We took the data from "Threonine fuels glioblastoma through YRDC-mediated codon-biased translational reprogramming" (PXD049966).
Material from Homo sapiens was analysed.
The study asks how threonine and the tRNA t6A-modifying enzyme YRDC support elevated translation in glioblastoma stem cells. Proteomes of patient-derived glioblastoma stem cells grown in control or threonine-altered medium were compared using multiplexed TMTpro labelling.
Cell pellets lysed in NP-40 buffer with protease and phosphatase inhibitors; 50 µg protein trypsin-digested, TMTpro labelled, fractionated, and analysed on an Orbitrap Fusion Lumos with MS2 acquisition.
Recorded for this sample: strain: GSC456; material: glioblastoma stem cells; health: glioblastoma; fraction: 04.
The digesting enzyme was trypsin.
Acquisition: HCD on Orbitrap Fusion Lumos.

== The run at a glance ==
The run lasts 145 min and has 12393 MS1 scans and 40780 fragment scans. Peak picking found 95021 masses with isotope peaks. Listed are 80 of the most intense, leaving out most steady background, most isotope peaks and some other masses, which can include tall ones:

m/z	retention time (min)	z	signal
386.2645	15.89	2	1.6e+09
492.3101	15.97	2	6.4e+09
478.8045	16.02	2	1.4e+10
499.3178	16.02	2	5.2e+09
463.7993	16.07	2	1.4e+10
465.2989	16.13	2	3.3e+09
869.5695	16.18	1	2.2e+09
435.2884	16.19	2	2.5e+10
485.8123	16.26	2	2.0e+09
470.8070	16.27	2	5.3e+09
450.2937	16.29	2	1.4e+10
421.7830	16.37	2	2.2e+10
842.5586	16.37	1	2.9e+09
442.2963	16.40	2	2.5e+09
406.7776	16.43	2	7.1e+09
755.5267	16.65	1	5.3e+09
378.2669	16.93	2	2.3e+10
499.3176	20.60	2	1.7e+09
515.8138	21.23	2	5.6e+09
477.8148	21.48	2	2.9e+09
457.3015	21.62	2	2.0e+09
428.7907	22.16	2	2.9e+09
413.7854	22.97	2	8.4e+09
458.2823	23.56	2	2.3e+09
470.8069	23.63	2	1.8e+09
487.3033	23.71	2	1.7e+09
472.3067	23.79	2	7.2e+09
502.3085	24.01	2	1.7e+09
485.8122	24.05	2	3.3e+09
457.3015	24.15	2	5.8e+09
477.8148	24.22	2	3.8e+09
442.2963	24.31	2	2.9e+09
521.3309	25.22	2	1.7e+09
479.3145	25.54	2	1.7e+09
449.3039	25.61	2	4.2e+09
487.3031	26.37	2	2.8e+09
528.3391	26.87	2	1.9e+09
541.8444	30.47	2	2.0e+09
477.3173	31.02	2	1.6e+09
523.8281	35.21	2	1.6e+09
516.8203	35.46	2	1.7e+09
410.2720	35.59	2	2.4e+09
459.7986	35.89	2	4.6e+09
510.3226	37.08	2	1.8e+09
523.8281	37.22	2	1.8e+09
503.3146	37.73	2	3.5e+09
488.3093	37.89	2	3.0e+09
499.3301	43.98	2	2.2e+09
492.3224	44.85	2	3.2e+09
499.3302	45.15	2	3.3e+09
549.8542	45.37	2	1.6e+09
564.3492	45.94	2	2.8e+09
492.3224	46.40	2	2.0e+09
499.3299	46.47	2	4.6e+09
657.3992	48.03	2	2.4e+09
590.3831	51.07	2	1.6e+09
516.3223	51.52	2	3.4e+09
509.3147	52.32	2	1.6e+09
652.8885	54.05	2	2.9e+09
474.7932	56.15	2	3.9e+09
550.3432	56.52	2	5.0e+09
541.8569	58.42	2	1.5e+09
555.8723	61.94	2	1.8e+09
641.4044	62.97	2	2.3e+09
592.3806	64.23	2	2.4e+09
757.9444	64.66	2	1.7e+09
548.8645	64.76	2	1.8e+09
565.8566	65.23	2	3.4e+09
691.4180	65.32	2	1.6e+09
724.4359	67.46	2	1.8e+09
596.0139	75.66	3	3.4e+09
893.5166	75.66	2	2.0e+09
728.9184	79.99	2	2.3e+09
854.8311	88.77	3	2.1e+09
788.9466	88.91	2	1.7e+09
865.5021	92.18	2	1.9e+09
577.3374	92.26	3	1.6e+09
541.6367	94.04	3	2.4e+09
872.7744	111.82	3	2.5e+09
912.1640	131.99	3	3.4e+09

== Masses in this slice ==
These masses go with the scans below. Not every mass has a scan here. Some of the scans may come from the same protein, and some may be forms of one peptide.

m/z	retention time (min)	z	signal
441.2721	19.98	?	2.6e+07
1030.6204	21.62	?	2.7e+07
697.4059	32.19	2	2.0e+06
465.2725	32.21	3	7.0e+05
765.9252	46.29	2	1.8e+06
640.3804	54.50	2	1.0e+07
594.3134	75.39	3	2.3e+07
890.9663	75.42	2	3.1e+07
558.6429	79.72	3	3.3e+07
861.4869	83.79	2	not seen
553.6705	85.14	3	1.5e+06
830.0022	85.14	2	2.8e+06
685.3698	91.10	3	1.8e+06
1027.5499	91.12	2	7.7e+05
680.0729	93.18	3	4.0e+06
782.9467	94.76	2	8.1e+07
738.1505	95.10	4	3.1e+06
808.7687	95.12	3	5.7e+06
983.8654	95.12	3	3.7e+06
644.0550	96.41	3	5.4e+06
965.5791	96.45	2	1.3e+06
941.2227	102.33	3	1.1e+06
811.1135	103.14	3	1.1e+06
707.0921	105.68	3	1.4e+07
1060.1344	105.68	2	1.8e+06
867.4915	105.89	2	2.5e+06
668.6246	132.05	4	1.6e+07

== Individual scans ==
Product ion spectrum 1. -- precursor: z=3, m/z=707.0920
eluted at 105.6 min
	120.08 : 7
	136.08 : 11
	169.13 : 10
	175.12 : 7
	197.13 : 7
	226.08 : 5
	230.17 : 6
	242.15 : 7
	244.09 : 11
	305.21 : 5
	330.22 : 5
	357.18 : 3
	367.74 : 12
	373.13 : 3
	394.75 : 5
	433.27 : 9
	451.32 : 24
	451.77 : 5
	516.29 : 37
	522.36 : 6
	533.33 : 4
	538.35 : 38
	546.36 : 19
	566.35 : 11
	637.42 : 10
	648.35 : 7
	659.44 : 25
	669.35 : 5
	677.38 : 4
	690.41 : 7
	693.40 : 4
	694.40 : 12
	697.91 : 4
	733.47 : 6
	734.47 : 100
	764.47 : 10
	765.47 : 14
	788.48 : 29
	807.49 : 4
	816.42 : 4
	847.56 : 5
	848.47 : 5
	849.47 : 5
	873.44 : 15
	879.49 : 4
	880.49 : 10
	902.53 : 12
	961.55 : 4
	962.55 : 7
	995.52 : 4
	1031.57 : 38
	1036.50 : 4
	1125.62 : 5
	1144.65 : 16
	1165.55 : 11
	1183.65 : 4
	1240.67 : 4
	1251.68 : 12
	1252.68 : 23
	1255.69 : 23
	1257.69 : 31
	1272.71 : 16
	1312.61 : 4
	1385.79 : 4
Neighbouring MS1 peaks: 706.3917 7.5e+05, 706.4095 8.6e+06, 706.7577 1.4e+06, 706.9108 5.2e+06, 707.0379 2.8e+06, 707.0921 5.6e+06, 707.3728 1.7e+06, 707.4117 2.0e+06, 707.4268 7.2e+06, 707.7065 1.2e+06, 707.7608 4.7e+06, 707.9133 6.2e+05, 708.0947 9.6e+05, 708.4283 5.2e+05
ID: (tmtpro)-QILENELQIPVSK(tmtpro) (firm, 99%)
From: FAS-associated factor 1 (FAF1, Q9UNN5)
Marked peaks:
451.32  y1
538.35  y2
637.42  y3
734.47  y4
367.74  y4^2+
847.56  y5
433.27  b1
546.36  b2
659.44  b3
788.48  b4
902.53  b5
1031.57  b6
1144.65  b7
1272.71  b8
1385.79  b9
1255.69  b8-17
169.13  int PV-28
197.13  int PV
226.08  int EN-18
242.15  int LQ
244.09  int EN
357.18  int LEN
373.13  int ENE
305.21  intact tag
Likely also present: (tmtpro)-LDDSLLYLR, charge 2, m/z 706.41; its peaks: y1 175.12, b2 533.33, b3 648.35, y6 764.47, b5 848.47, y7 879.49, b6 961.55

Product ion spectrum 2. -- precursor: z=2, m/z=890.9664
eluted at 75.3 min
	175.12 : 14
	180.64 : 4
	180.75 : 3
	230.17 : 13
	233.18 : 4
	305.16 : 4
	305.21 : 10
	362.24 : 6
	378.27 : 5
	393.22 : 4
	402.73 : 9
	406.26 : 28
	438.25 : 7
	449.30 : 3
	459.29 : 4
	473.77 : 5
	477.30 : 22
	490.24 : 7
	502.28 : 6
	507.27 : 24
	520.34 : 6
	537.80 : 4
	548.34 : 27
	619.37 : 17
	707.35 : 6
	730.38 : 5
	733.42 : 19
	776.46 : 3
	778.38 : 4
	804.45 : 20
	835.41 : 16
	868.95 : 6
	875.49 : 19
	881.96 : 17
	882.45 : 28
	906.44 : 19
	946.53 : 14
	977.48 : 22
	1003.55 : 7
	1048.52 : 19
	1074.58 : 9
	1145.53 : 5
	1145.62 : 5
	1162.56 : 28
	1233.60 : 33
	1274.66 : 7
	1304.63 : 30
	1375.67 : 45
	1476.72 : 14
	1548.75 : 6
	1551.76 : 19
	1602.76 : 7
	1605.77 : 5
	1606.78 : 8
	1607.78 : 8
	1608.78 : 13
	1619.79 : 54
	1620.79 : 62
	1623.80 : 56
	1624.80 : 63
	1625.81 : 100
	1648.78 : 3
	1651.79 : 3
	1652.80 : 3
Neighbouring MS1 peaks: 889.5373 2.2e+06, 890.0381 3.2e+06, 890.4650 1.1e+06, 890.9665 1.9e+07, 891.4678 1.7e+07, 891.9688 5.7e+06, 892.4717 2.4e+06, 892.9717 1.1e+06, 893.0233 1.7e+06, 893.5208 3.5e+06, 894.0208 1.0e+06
ID: (tmtpro)-TAAANAAAGAAENAFR (firm, 99%)
From: Secretory carrier-associated membrane protein 3 (SCAMP3, O14828)
Marked peaks:
175.12  y1
393.22  y3
507.27  y4
707.35  y6
778.38  y7
835.41  y8
906.44  y9
977.48  y10
1048.52  y11
1162.56  y12
1233.60  y13
1304.63  y14
1375.67  y15
406.26  b1
477.30  b2
548.34  b3
619.37  b4
733.42  b5
804.45  b6
875.49  b7
946.53  b8
1003.55  b9
1074.58  b10
1145.62  b11
1274.66  b12
305.16  y2-17
490.24  y4-17
1145.53  y12-17
459.29  b2-18
378.27  a1
449.30  a2
520.34  a3
776.46  a6
881.96  precursor-18^2+
882.45  precursor-17^2+
305.21  intact tag

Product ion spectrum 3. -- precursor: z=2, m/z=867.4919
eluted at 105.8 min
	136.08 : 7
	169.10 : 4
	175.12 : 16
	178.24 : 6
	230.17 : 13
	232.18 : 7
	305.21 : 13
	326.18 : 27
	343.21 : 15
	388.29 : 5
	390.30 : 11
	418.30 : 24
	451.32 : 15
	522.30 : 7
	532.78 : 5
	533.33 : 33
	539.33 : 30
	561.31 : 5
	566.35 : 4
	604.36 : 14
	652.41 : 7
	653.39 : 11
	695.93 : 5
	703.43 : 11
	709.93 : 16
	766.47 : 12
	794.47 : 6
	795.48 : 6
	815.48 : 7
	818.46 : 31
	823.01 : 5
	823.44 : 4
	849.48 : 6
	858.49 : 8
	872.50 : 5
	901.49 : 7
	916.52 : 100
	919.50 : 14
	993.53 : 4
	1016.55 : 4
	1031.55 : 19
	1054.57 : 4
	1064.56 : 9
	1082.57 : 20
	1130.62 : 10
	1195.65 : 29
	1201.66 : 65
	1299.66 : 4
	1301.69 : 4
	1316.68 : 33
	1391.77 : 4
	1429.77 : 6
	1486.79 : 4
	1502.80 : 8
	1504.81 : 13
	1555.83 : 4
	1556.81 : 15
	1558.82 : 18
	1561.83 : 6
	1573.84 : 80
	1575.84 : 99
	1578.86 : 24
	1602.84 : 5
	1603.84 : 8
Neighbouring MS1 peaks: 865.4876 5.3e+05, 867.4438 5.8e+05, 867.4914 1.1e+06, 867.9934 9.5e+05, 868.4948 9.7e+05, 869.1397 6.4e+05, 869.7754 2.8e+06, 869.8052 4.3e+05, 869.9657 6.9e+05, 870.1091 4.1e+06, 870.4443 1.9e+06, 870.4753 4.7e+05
ID: (tmtpro)-LDAVDTYIPVPAR (firm, 99%)
From: Elongation factor Tu, mitochondrial (TUFM, P49411)
Marked peaks:
175.12  y1
343.21  y3
539.33  y5
652.41  y6
815.48  y7
916.52  y8
1031.55  y9
1130.62  y10
1201.66  y11
1316.68  y12
418.30  b1
533.33  b2
604.36  b3
703.43  b4
818.46  b5
919.50  b6
1082.57  b7
1195.65  b8
1391.77  b10
326.18  y3-17
522.30  y5-17
1299.66  y12-17
901.49  b6-18
1064.56  b7-18
390.30  a1
1054.57  a7
858.49  precursor-18^2+
169.10  int PA
136.08  imm Y
305.21  intact tag

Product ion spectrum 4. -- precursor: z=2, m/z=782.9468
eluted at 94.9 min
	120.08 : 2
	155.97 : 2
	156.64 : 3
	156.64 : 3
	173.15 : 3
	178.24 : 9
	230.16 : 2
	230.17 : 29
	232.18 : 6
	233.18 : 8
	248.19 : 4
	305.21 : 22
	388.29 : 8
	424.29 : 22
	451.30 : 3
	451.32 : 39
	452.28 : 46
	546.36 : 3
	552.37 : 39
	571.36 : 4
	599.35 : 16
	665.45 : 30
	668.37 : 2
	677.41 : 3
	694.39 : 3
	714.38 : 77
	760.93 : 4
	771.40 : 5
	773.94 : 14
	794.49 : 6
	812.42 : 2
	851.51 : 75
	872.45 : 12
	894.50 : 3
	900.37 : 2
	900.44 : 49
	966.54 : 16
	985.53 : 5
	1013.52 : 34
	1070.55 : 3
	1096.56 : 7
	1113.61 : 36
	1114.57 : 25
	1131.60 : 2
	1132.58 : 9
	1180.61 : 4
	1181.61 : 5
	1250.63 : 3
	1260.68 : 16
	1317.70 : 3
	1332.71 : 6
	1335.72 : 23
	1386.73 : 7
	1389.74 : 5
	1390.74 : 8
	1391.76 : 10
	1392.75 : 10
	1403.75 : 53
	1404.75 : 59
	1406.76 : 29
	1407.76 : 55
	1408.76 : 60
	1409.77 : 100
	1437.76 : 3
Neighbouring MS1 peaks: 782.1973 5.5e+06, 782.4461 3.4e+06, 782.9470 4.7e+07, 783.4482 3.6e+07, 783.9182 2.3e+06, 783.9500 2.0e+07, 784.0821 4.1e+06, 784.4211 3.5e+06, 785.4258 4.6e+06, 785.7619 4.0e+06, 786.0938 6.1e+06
ID: (tmtpro)-FFDGELTK(tmtpro) (firm, 99%)
From: Glucosamine-6-phosphate deaminase 1 (GNPDA1, P46926)
Marked peaks:
451.32  y1
552.37  y2
665.45  y3
794.49  y4
851.51  y5
966.54  y6
1113.61  y7
452.28  b1
599.35  b2
714.38  b3
771.40  b4
900.44  b5
1013.52  b6
1114.57  b7
1096.56  b7-18
424.29  a1
571.36  a2
872.45  a5
985.53  a6
773.94  precursor-18^2+
120.08  imm F
305.21  intact tag

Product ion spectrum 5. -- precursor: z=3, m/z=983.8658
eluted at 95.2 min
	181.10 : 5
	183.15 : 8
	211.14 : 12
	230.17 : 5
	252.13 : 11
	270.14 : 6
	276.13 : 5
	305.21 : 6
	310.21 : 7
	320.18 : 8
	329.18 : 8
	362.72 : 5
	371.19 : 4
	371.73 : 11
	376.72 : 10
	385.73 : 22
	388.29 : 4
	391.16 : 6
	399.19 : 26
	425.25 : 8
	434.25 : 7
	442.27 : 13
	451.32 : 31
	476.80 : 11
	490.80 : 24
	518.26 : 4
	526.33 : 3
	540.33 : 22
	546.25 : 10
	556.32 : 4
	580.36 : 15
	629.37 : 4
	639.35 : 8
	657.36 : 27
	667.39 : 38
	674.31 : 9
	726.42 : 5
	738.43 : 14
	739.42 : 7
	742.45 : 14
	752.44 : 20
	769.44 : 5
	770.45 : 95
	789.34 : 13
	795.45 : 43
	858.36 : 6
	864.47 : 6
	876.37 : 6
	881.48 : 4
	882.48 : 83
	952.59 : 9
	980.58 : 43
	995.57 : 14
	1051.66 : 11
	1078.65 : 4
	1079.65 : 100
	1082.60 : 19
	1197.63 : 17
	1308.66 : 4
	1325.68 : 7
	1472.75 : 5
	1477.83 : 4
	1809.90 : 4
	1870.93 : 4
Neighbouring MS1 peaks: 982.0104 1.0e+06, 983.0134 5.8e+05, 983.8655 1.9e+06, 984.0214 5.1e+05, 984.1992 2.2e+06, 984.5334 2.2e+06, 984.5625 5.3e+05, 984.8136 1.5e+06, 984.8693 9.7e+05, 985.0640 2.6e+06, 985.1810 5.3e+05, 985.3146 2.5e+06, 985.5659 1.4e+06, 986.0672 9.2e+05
ID: (tmtpro)-HGGTIPIVPTAEFQDSISGASEK(tmtpro) (firm, 99%)
From: Glutamate dehydrogenase 2, mitochondrial (GLUD2, P49448)
Marked peaks:
451.32  y1
580.36  y2
667.39  y3
738.43  y4
795.45  y5
882.48  y6
995.57  y7
1082.60  y8
1197.63  y9
1325.68  y10
1472.75  y11
1870.93  y15
442.27  b1
556.32  b3
657.36  b4
329.18  b4^2+
770.45  b5
385.73  b5^2+
434.25  b6^2+
980.58  b7
490.80  b7^2+
1079.65  b8
540.33  b8^2+
1477.83  b12
739.42  b12^2+
864.47  y6-18
1308.66  y10-17
639.35  b4-18
320.18  b4-18^2+
752.44  b5-18
376.72  b5-18^2+
425.25  b6-18^2+
629.37  a4
742.45  a5
952.59  a7
1051.66  a8
183.15  int IP-28
211.14  int IP
252.13  int PTA-18
270.14  int PTA
276.13  int FQ
310.21  int PIV
391.16  int FQD
399.19  int PTAE
546.25  int PTAEF
674.31  int PTAEFQ
305.21  intact tag

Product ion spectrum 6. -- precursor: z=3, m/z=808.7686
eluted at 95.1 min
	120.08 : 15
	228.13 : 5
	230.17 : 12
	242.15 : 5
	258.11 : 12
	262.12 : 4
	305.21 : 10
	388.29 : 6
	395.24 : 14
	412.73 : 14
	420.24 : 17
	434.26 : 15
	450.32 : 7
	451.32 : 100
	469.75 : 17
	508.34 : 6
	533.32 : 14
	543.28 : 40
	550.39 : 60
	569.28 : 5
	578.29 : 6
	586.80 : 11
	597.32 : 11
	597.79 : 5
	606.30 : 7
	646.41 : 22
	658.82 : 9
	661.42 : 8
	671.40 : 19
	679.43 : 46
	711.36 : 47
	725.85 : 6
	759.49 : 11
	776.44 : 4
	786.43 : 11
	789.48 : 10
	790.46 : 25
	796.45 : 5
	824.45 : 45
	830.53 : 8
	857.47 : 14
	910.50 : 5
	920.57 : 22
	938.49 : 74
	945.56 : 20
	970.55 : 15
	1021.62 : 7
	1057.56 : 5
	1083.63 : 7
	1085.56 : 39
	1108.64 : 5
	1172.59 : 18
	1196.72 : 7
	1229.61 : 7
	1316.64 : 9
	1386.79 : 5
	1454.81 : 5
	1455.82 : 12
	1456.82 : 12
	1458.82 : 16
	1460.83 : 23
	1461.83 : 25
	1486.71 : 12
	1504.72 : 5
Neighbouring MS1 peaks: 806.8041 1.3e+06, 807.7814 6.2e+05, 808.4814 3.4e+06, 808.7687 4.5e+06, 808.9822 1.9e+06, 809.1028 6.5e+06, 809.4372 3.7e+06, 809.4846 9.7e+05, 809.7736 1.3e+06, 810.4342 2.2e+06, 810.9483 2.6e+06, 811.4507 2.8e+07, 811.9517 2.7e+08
ID: (tmtpro)-EYNLNFSGSSTIQEVK(tmtpro) (firm, 99%)
From: FAS-associated factor 1 (FAF1, Q9UNN5)
Marked peaks:
451.32  y1
550.39  y2
679.43  y3
920.57  y5
1021.62  y6
1108.64  y7
857.47  y13^2+
434.26  b1
597.32  b2
711.36  b3
824.45  b4
938.49  b5
1085.56  b6
1172.59  b7
1229.61  b8
1316.64  b9
1504.72  b11
661.42  y3-18
789.48  y4-18
790.46  y4-17
395.24  y4-18^2+
1486.71  b11-18
796.45  a4
910.50  a5
1057.56  a6
228.13  int NL
242.15  int IQ
258.11  int QE
262.12  int NF
120.08  imm F
305.21  intact tag

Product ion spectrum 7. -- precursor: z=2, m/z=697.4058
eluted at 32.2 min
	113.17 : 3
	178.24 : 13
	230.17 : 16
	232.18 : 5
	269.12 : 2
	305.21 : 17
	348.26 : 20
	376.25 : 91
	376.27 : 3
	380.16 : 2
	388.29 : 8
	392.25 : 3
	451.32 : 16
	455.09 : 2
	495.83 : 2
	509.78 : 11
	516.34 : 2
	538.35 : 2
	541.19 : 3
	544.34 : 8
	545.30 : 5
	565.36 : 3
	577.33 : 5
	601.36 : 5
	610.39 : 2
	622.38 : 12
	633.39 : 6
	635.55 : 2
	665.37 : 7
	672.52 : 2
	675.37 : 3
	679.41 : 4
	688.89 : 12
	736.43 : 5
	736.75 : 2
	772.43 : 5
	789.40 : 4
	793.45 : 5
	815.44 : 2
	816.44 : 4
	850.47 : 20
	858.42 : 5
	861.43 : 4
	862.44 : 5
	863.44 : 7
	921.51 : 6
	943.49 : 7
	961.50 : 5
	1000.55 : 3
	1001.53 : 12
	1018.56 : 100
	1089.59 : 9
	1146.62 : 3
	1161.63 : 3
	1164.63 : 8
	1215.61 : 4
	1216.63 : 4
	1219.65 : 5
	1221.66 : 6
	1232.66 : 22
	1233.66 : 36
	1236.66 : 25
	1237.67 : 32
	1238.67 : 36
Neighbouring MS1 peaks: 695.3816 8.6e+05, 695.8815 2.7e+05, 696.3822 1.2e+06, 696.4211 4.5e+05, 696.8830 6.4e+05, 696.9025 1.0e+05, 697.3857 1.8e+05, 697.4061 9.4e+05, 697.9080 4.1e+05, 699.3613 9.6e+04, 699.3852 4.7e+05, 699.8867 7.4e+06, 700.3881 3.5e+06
ID: (tmtpro)-APAGGNGNK(tmtpro) (firm, 99%)
From: Protocadherin gamma-A4 (PCDHGA4, Q9Y5G9) (or a close relative)
Marked peaks:
451.32  y1
565.36  y2
622.38  y3
736.43  y4
793.45  y5
850.47  y6
921.51  y7
1018.56  y8
509.78  y8^2+
376.25  b1
544.34  b3
601.36  b4
772.43  b6
943.49  b8
1001.53  y8-17
348.26  a1
516.34  a3
688.89  precursor-17^2+
305.21  intact tag

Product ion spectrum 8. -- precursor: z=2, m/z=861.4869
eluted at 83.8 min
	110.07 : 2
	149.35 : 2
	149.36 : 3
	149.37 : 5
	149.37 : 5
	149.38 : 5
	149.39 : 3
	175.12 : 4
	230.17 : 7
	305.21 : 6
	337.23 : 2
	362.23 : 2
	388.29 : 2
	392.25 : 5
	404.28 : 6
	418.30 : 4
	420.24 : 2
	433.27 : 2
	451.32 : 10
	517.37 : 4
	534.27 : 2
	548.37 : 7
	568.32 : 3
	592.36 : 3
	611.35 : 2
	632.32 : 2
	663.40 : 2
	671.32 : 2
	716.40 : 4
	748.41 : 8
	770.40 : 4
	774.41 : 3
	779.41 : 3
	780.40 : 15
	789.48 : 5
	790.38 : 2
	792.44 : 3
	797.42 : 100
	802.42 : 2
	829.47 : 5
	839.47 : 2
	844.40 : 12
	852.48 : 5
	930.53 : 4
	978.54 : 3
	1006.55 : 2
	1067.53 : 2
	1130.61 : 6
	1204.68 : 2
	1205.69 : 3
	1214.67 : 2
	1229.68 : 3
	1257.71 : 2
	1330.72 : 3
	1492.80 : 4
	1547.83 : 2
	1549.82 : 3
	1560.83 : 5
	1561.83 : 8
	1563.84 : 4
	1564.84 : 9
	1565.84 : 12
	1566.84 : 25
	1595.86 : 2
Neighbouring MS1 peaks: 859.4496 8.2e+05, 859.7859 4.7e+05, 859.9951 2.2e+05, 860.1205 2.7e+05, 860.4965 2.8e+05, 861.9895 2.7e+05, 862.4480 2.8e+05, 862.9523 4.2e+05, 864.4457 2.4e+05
ID: (tmtpro)-STVAESVSQQILR (good, 90%)
From: Active regulator of SIRT1 (RPS19BP1, Q86WX3)
Marked peaks:
175.12  y1
930.53  y8
1130.61  y10
1229.68  y11
1330.72  y12
392.25  b1
592.36  b3
663.40  b4
792.44  b5
978.54  b7
852.48  precursor-18^2+
305.21  intact tag

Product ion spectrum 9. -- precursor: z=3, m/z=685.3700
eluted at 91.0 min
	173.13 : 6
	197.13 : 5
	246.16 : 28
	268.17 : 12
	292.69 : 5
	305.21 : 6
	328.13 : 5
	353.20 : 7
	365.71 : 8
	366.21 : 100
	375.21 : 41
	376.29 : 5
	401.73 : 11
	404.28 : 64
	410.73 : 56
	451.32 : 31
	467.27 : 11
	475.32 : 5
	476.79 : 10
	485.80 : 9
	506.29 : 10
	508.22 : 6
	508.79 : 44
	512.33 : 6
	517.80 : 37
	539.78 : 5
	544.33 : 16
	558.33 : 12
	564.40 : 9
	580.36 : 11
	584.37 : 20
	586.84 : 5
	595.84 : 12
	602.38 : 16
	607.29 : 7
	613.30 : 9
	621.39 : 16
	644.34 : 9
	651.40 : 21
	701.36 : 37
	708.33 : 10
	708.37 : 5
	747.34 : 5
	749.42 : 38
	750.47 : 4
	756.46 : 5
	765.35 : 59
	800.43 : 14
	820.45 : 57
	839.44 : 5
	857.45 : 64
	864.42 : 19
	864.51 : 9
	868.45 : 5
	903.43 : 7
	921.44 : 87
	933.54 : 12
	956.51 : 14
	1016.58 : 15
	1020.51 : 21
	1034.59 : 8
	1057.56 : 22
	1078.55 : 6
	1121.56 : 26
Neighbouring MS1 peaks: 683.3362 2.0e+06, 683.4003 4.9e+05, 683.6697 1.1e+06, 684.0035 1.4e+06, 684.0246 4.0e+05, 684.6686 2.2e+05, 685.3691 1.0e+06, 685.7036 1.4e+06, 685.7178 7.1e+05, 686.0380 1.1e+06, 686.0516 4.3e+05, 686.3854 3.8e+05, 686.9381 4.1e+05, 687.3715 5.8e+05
ID: (tmtpro)-VPTM(ox)ALTVGVGTVM(ox)DAR (firm, 99%)
From: Glucosamine-6-phosphate deaminase 1 (GNPDA1, P46926) (or a close relative)
Marked peaks:
246.16  y2
508.22  y4
607.29  y5
708.33  y6
765.35  y7
864.42  y8
921.44  y9
1020.51  y10
1121.56  y11
404.28  b1
602.38  b3
749.42  b4
820.45  b5
933.54  b6
1034.59  b7
701.36  y7-64
747.34  y7-18
800.43  y8-64
857.45  y9-64
903.43  y9-18
956.51  y10-64
1057.56  y11-64
644.34  y13-18^2+
584.37  b3-18
756.46  b5-64
1016.58  b7-18
376.29  a1
305.21  intact tag

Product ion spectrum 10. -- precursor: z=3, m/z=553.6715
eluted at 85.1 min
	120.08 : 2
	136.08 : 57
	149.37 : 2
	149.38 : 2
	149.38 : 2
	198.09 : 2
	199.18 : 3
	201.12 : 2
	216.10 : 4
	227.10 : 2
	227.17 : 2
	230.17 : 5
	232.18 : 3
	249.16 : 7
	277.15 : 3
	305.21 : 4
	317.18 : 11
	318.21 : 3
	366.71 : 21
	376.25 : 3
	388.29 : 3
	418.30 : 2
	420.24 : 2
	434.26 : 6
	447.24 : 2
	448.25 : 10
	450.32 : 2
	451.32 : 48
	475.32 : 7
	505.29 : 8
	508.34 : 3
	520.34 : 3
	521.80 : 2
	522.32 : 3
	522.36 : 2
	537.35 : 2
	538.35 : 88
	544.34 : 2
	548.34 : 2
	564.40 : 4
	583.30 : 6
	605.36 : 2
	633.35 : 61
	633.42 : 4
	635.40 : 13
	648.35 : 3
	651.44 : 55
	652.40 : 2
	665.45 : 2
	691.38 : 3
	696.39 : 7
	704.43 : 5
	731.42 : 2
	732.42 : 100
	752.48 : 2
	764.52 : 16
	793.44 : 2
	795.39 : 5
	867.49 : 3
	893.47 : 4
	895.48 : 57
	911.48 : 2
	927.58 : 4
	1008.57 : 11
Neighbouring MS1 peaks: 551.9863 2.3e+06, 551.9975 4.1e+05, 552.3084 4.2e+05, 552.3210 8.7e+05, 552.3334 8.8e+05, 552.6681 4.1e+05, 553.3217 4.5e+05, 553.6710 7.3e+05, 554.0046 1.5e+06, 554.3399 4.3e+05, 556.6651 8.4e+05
ID: (tmtpro)-EAQVYILSK(tmtpro) (firm, 99%)
From: Elongation factor Tu, mitochondrial (TUFM, P49411)
Marked peaks:
451.32  y1
538.35  y2
651.44  y3
764.52  y4
927.58  y5
434.26  b1
505.29  b2
633.35  b3
732.42  b4
895.48  b5
1008.57  b6
520.34  y2-18
633.42  y3-18
605.36  a3
704.43  a4
867.49  a5
199.18  int IL-28
201.12  int LS
227.17  int IL
249.16  int YI-28
277.15  int YI
136.08  imm Y
305.21  intact tag

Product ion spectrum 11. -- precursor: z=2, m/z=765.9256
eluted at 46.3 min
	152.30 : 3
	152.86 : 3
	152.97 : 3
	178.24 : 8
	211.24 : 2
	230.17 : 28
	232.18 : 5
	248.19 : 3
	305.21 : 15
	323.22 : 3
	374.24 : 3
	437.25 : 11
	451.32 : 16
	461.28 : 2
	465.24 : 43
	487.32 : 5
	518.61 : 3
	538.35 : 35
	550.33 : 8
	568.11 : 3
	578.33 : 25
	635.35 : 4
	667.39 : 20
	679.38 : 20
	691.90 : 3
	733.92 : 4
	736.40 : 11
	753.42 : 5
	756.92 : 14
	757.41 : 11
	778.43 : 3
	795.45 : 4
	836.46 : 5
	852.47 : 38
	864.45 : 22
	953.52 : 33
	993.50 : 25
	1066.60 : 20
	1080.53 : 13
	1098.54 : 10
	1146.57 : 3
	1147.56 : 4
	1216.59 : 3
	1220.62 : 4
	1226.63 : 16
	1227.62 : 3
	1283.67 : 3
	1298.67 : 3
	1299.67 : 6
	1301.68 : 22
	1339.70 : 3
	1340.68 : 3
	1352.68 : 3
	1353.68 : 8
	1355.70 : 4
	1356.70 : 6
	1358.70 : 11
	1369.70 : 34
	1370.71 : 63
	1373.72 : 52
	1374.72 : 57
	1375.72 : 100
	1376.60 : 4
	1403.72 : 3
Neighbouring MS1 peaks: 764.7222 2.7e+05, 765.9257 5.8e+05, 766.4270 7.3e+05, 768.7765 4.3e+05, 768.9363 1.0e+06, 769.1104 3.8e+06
ID: (tmtpro)-C(cam)ITGQESK(tmtpro) (firm, 99%)
From: Biorientation of chromosomes in cell division protein 1-like 1 (BOD1L1, Q8NFC6)
Marked peaks:
451.32  y1
538.35  y2
667.39  y3
795.45  y4
852.47  y5
953.52  y6
1066.60  y7
465.24  b1
578.33  b2
679.38  b3
736.40  b4
864.45  b5
993.50  b6
1080.53  b7
778.43  y4-17
437.25  a1
550.33  a2
836.46  a5
756.92  precursor-18^2+
757.41  precursor-17^2+
305.21  intact tag

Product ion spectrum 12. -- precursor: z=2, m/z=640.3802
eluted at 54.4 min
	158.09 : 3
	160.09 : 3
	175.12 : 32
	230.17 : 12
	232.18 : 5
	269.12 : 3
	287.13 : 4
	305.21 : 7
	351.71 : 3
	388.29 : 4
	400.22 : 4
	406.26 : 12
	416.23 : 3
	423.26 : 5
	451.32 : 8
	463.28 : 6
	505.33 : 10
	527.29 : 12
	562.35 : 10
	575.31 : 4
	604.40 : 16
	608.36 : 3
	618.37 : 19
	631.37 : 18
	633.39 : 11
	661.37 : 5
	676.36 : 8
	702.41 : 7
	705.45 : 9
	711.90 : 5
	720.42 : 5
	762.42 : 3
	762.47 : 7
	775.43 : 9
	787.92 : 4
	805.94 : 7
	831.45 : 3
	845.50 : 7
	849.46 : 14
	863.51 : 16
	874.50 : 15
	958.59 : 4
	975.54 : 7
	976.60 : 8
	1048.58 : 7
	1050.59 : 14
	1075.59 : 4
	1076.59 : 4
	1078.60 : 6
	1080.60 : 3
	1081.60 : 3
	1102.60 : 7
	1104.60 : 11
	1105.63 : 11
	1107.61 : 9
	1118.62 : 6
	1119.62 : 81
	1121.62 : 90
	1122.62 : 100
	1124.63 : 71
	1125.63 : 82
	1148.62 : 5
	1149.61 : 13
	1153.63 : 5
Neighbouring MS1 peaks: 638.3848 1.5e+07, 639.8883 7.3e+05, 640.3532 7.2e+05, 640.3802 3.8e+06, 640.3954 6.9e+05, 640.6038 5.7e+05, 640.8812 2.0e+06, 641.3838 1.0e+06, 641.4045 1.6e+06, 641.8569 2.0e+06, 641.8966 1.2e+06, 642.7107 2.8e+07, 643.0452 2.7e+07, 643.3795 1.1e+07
ID: (tmtpro)-TVVTGTLER (firm, 99%)
From: Elongation factor Tu, mitochondrial (TUFM, P49411)
Marked peaks:
175.12  y1
575.31  y5
676.36  y6
775.43  y7
874.50  y8
406.26  b1
505.33  b2
604.40  b3
705.45  b4
762.47  b5
863.51  b6
976.60  b7
1105.63  b8
158.09  y1-17
287.13  y2-17
400.22  y3-17
845.50  b6-18
958.59  b7-18
631.37  precursor-18^2+
305.21  intact tag

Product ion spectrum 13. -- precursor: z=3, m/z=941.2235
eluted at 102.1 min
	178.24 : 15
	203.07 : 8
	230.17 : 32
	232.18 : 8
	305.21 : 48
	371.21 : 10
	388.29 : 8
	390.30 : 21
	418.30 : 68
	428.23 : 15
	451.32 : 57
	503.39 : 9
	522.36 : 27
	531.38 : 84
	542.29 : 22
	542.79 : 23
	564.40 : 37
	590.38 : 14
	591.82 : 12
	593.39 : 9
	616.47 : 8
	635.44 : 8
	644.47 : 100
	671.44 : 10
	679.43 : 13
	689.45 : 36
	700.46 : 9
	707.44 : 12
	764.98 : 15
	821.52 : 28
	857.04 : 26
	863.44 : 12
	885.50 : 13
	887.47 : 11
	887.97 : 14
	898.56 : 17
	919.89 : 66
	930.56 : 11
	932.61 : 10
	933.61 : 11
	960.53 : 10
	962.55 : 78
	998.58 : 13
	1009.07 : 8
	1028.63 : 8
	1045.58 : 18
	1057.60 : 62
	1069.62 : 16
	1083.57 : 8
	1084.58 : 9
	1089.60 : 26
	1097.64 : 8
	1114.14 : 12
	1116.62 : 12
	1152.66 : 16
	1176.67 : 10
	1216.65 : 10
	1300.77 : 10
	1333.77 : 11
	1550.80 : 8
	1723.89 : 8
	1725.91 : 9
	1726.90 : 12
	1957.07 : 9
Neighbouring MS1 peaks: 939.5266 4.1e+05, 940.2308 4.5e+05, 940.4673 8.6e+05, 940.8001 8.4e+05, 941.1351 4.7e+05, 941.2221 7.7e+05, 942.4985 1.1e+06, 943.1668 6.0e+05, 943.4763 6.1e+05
ID: (tmtpro)-IILPPEK(tmtpro)ELAM(ox)PGEDLK(tmtpro) (firm, 99%)
From: Elongation factor Tu, mitochondrial (TUFM, P49411)
Marked peaks:
451.32  y1
564.40  y2
679.43  y3
962.55  y6
1089.60  y14^2+
418.30  b1
531.38  b2
644.47  b3
700.46  b7^2+
764.98  b8^2+
821.52  b9^2+
857.04  b10^2+
930.56  b11^2+
1045.58  y7-64
1116.62  y8-64
1057.60  y14-64^2+
390.30  a1
503.39  a2
616.47  a3
919.89  precursor-64^3+
885.50  int PPEK(tmtpro)E
998.58  int PPEK(tmtpro)EL
305.21  intact tag

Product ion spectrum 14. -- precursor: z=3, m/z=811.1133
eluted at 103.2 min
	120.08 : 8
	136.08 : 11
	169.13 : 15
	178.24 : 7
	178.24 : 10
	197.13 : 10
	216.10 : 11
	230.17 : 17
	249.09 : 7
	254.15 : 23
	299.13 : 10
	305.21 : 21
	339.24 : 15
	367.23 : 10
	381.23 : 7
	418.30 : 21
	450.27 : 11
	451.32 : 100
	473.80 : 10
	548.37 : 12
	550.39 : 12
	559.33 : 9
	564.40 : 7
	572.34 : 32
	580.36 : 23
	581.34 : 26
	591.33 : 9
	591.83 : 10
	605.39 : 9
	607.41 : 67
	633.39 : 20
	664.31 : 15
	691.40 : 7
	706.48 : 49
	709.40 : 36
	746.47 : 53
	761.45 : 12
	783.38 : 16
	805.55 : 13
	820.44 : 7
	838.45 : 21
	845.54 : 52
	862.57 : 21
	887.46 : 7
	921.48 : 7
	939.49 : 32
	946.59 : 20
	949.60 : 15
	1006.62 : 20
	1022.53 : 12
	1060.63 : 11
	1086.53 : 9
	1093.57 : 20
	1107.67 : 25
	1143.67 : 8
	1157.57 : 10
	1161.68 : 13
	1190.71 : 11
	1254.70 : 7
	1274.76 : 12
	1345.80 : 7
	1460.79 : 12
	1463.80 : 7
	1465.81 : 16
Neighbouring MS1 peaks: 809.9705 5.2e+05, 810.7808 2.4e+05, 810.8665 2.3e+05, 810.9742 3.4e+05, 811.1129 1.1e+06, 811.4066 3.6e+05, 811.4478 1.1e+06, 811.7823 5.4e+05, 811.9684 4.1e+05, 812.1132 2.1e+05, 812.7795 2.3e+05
ID: (tmtpro)-IGTGLVTNTLAM(ox)TEEEK(tmtpro) (firm, 99%)
From: Elongation factor Tu, mitochondrial (TUFM, P49411)
Marked peaks:
451.32  y1
580.36  y2
709.40  y3
838.45  y4
939.49  y5
1086.53  y6
1157.57  y7
418.30  b1
633.39  b4
746.47  b5
845.54  b6
946.59  b7
1060.63  b8
1161.68  b9
1274.76  b10
1345.80  b11
691.40  y3-18
820.44  y4-18
921.48  y5-18
1022.53  y6-64
1093.57  y7-64
1143.67  b9-18
548.37  a3
605.39  a4
216.10  int TN
249.09  int M(ox)T
305.21  intact tag

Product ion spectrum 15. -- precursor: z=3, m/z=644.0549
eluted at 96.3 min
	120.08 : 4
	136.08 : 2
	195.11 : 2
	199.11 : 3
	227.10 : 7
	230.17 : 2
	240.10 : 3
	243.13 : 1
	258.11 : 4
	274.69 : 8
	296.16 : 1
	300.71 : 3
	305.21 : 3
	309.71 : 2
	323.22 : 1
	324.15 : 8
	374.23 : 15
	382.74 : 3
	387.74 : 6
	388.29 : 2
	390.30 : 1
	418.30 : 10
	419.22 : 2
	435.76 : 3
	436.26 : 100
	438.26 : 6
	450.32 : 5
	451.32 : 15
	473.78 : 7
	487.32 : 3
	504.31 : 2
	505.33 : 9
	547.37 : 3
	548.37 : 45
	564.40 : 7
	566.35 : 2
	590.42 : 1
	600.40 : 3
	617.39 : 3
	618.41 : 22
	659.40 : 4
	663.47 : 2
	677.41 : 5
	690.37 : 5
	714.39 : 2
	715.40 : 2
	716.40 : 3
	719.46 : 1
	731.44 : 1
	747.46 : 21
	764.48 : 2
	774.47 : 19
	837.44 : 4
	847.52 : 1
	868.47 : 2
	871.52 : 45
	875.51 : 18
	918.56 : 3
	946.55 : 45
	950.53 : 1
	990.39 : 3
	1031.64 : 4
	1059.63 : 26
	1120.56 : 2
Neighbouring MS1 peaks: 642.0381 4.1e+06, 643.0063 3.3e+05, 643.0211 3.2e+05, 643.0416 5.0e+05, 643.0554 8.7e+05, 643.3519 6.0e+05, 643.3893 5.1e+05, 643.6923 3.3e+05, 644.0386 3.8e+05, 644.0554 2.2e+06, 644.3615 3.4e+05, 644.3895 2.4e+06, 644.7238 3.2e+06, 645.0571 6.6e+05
ID: (tmtpro)-LSLEQALPPEPK(tmtpro) (firm, 99%)
From: FAS-associated factor 1 (FAF1, Q9UNN5)
Marked peaks:
451.32  y1
548.37  y2
274.69  y2^2+
677.41  y3
774.47  y4
387.74  y4^2+
871.52  y5
436.26  y5^2+
418.30  b1
505.33  b2
618.41  b3
747.46  b4
875.51  b5
946.55  b6
1059.63  b7
659.40  y3-18
487.32  b2-18
600.40  b3-18
390.30  a1
590.42  a3
719.46  a4
847.52  a5
918.56  a6
1031.64  a7
195.11  int PP
199.11  int PE-28
227.10  int PE
240.10  int EQ-18
243.13  int LE
258.11  int EQ
324.15  int PPE
305.21  intact tag

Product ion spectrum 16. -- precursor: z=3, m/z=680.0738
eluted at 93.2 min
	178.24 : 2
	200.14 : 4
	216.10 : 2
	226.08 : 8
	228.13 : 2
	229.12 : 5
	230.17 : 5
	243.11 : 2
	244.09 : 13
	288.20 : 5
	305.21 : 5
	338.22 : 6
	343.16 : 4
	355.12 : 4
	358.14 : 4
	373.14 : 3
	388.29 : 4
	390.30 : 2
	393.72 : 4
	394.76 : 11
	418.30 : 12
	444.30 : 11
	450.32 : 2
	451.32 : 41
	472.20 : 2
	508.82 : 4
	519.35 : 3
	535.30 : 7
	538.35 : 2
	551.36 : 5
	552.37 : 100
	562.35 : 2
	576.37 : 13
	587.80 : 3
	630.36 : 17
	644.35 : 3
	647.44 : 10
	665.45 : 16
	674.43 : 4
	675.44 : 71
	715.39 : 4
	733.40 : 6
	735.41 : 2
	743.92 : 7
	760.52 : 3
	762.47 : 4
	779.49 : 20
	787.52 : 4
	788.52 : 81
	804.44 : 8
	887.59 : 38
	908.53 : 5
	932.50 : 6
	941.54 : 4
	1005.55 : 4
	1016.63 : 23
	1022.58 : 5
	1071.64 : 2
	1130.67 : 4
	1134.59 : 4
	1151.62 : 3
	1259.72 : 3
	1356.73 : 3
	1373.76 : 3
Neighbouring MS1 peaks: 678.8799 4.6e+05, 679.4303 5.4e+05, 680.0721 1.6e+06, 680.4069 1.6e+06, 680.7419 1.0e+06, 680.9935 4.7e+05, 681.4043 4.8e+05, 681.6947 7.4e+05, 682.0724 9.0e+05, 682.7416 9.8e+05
ID: (tmtpro)-LTGVIVENENITK(tmtpro) (firm, 99%)
From: Biorientation of chromosomes in cell division protein 1-like 1 (BOD1L1, Q8NFC6)
Marked peaks:
451.32  y1
552.37  y2
665.45  y3
779.49  y4
908.53  y5
1022.58  y6
1151.62  y7
418.30  b1
519.35  b2
576.37  b3
675.44  b4
788.52  b5
887.59  b6
1016.63  b7
1130.67  b8
1259.72  b9
1373.76  b10
647.44  y3-18
762.47  y4-17
1005.55  y6-17
1134.59  y7-17
1356.73  b10-17
390.30  a1
760.52  a5
200.14  int NI-28
216.10  int EN-28
226.08  int EN-18
228.13  int NI
229.12  int VE
244.09  int EN
343.16  int VEN
355.12  int ENE-18
358.14  int NEN
373.14  int ENE
472.20  int VENE
305.21  intact tag

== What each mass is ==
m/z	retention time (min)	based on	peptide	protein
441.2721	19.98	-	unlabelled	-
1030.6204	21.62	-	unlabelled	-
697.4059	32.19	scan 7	(tmtpro)-APAGGNGNK(tmtpro)	PCDHGA4 (or a close relative)
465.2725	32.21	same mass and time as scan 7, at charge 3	(tmtpro)-APAGGNGNK(tmtpro)	PCDHGA4 (or a close relative)
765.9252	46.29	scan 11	(tmtpro)-C(cam)ITGQESK(tmtpro)	BOD1L1
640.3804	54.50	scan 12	(tmtpro)-TVVTGTLER	TUFM
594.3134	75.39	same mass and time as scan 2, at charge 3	(tmtpro)-TAAANAAAGAAENAFR	SCAMP3
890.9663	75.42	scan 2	(tmtpro)-TAAANAAAGAAENAFR	SCAMP3
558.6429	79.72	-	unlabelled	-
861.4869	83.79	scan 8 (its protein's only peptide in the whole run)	(tmtpro)-STVAESVSQQILR	RPS19BP1 (rests on one peptide)
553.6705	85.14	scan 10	(tmtpro)-EAQVYILSK(tmtpro)	TUFM
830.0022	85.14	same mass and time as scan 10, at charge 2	(tmtpro)-EAQVYILSK(tmtpro)	TUFM
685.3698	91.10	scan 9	(tmtpro)-VPTM(ox)ALTVGVGTVM(ox)DAR	GNPDA1 (or a close relative)
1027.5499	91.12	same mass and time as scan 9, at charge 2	(tmtpro)-VPTM(ox)ALTVGVGTVM(ox)DAR	GNPDA1 (or a close relative)
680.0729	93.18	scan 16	(tmtpro)-LTGVIVENENITK(tmtpro)	BOD1L1
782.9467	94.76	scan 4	(tmtpro)-FFDGELTK(tmtpro)	GNPDA1
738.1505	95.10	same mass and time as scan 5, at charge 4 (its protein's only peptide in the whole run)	(tmtpro)-HGGTIPIVPTAEFQDSISGASEK(tmtpro)	GLUD2 (rests on one peptide)
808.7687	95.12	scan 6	(tmtpro)-EYNLNFSGSSTIQEVK(tmtpro)	FAF1
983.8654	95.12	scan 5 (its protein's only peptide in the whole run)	(tmtpro)-HGGTIPIVPTAEFQDSISGASEK(tmtpro)	GLUD2 (rests on one peptide)
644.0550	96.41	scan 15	(tmtpro)-LSLEQALPPEPK(tmtpro)	FAF1
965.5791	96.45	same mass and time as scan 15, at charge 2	(tmtpro)-LSLEQALPPEPK(tmtpro)	FAF1
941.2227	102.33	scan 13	(tmtpro)-IILPPEK(tmtpro)ELAM(ox)PGEDLK(tmtpro)	TUFM
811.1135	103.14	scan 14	(tmtpro)-IGTGLVTNTLAM(ox)TEEEK(tmtpro)	TUFM
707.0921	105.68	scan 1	(tmtpro)-QILENELQIPVSK(tmtpro)	FAF1
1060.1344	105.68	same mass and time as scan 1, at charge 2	(tmtpro)-QILENELQIPVSK(tmtpro)	FAF1
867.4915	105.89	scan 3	(tmtpro)-LDAVDTYIPVPAR	TUFM
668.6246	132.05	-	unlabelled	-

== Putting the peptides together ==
- Scans 1, 6 and 15: 3 peptides of FAS-associated factor 1 (FAF1, Q9UNN5). These scans cover residues 127-139, 206-221 and 555-566 of its 650 residues.
- Scans 3, 10, 12, 13 and 14: 5 peptides of Elongation factor Tu, mitochondrial (TUFM, P49411). These scans cover residues 243-255, 276-284, 356-364, 392-408 and 434-450 of its 455 residues.
- Scans 4 and 9: 2 peptides of Glucosamine-6-phosphate deaminase 1 (GNPDA1, P46926). These scans cover residues 173-197 of its 289 residues. 1 of the peptides could also come from a close relative.
- Scans 11 and 16: 2 peptides of Biorientation of chromosomes in cell division protein 1-like 1 (BOD1L1, Q8NFC6). These scans cover residues 1390-1402 and 2570-2577 of its 3051 residues.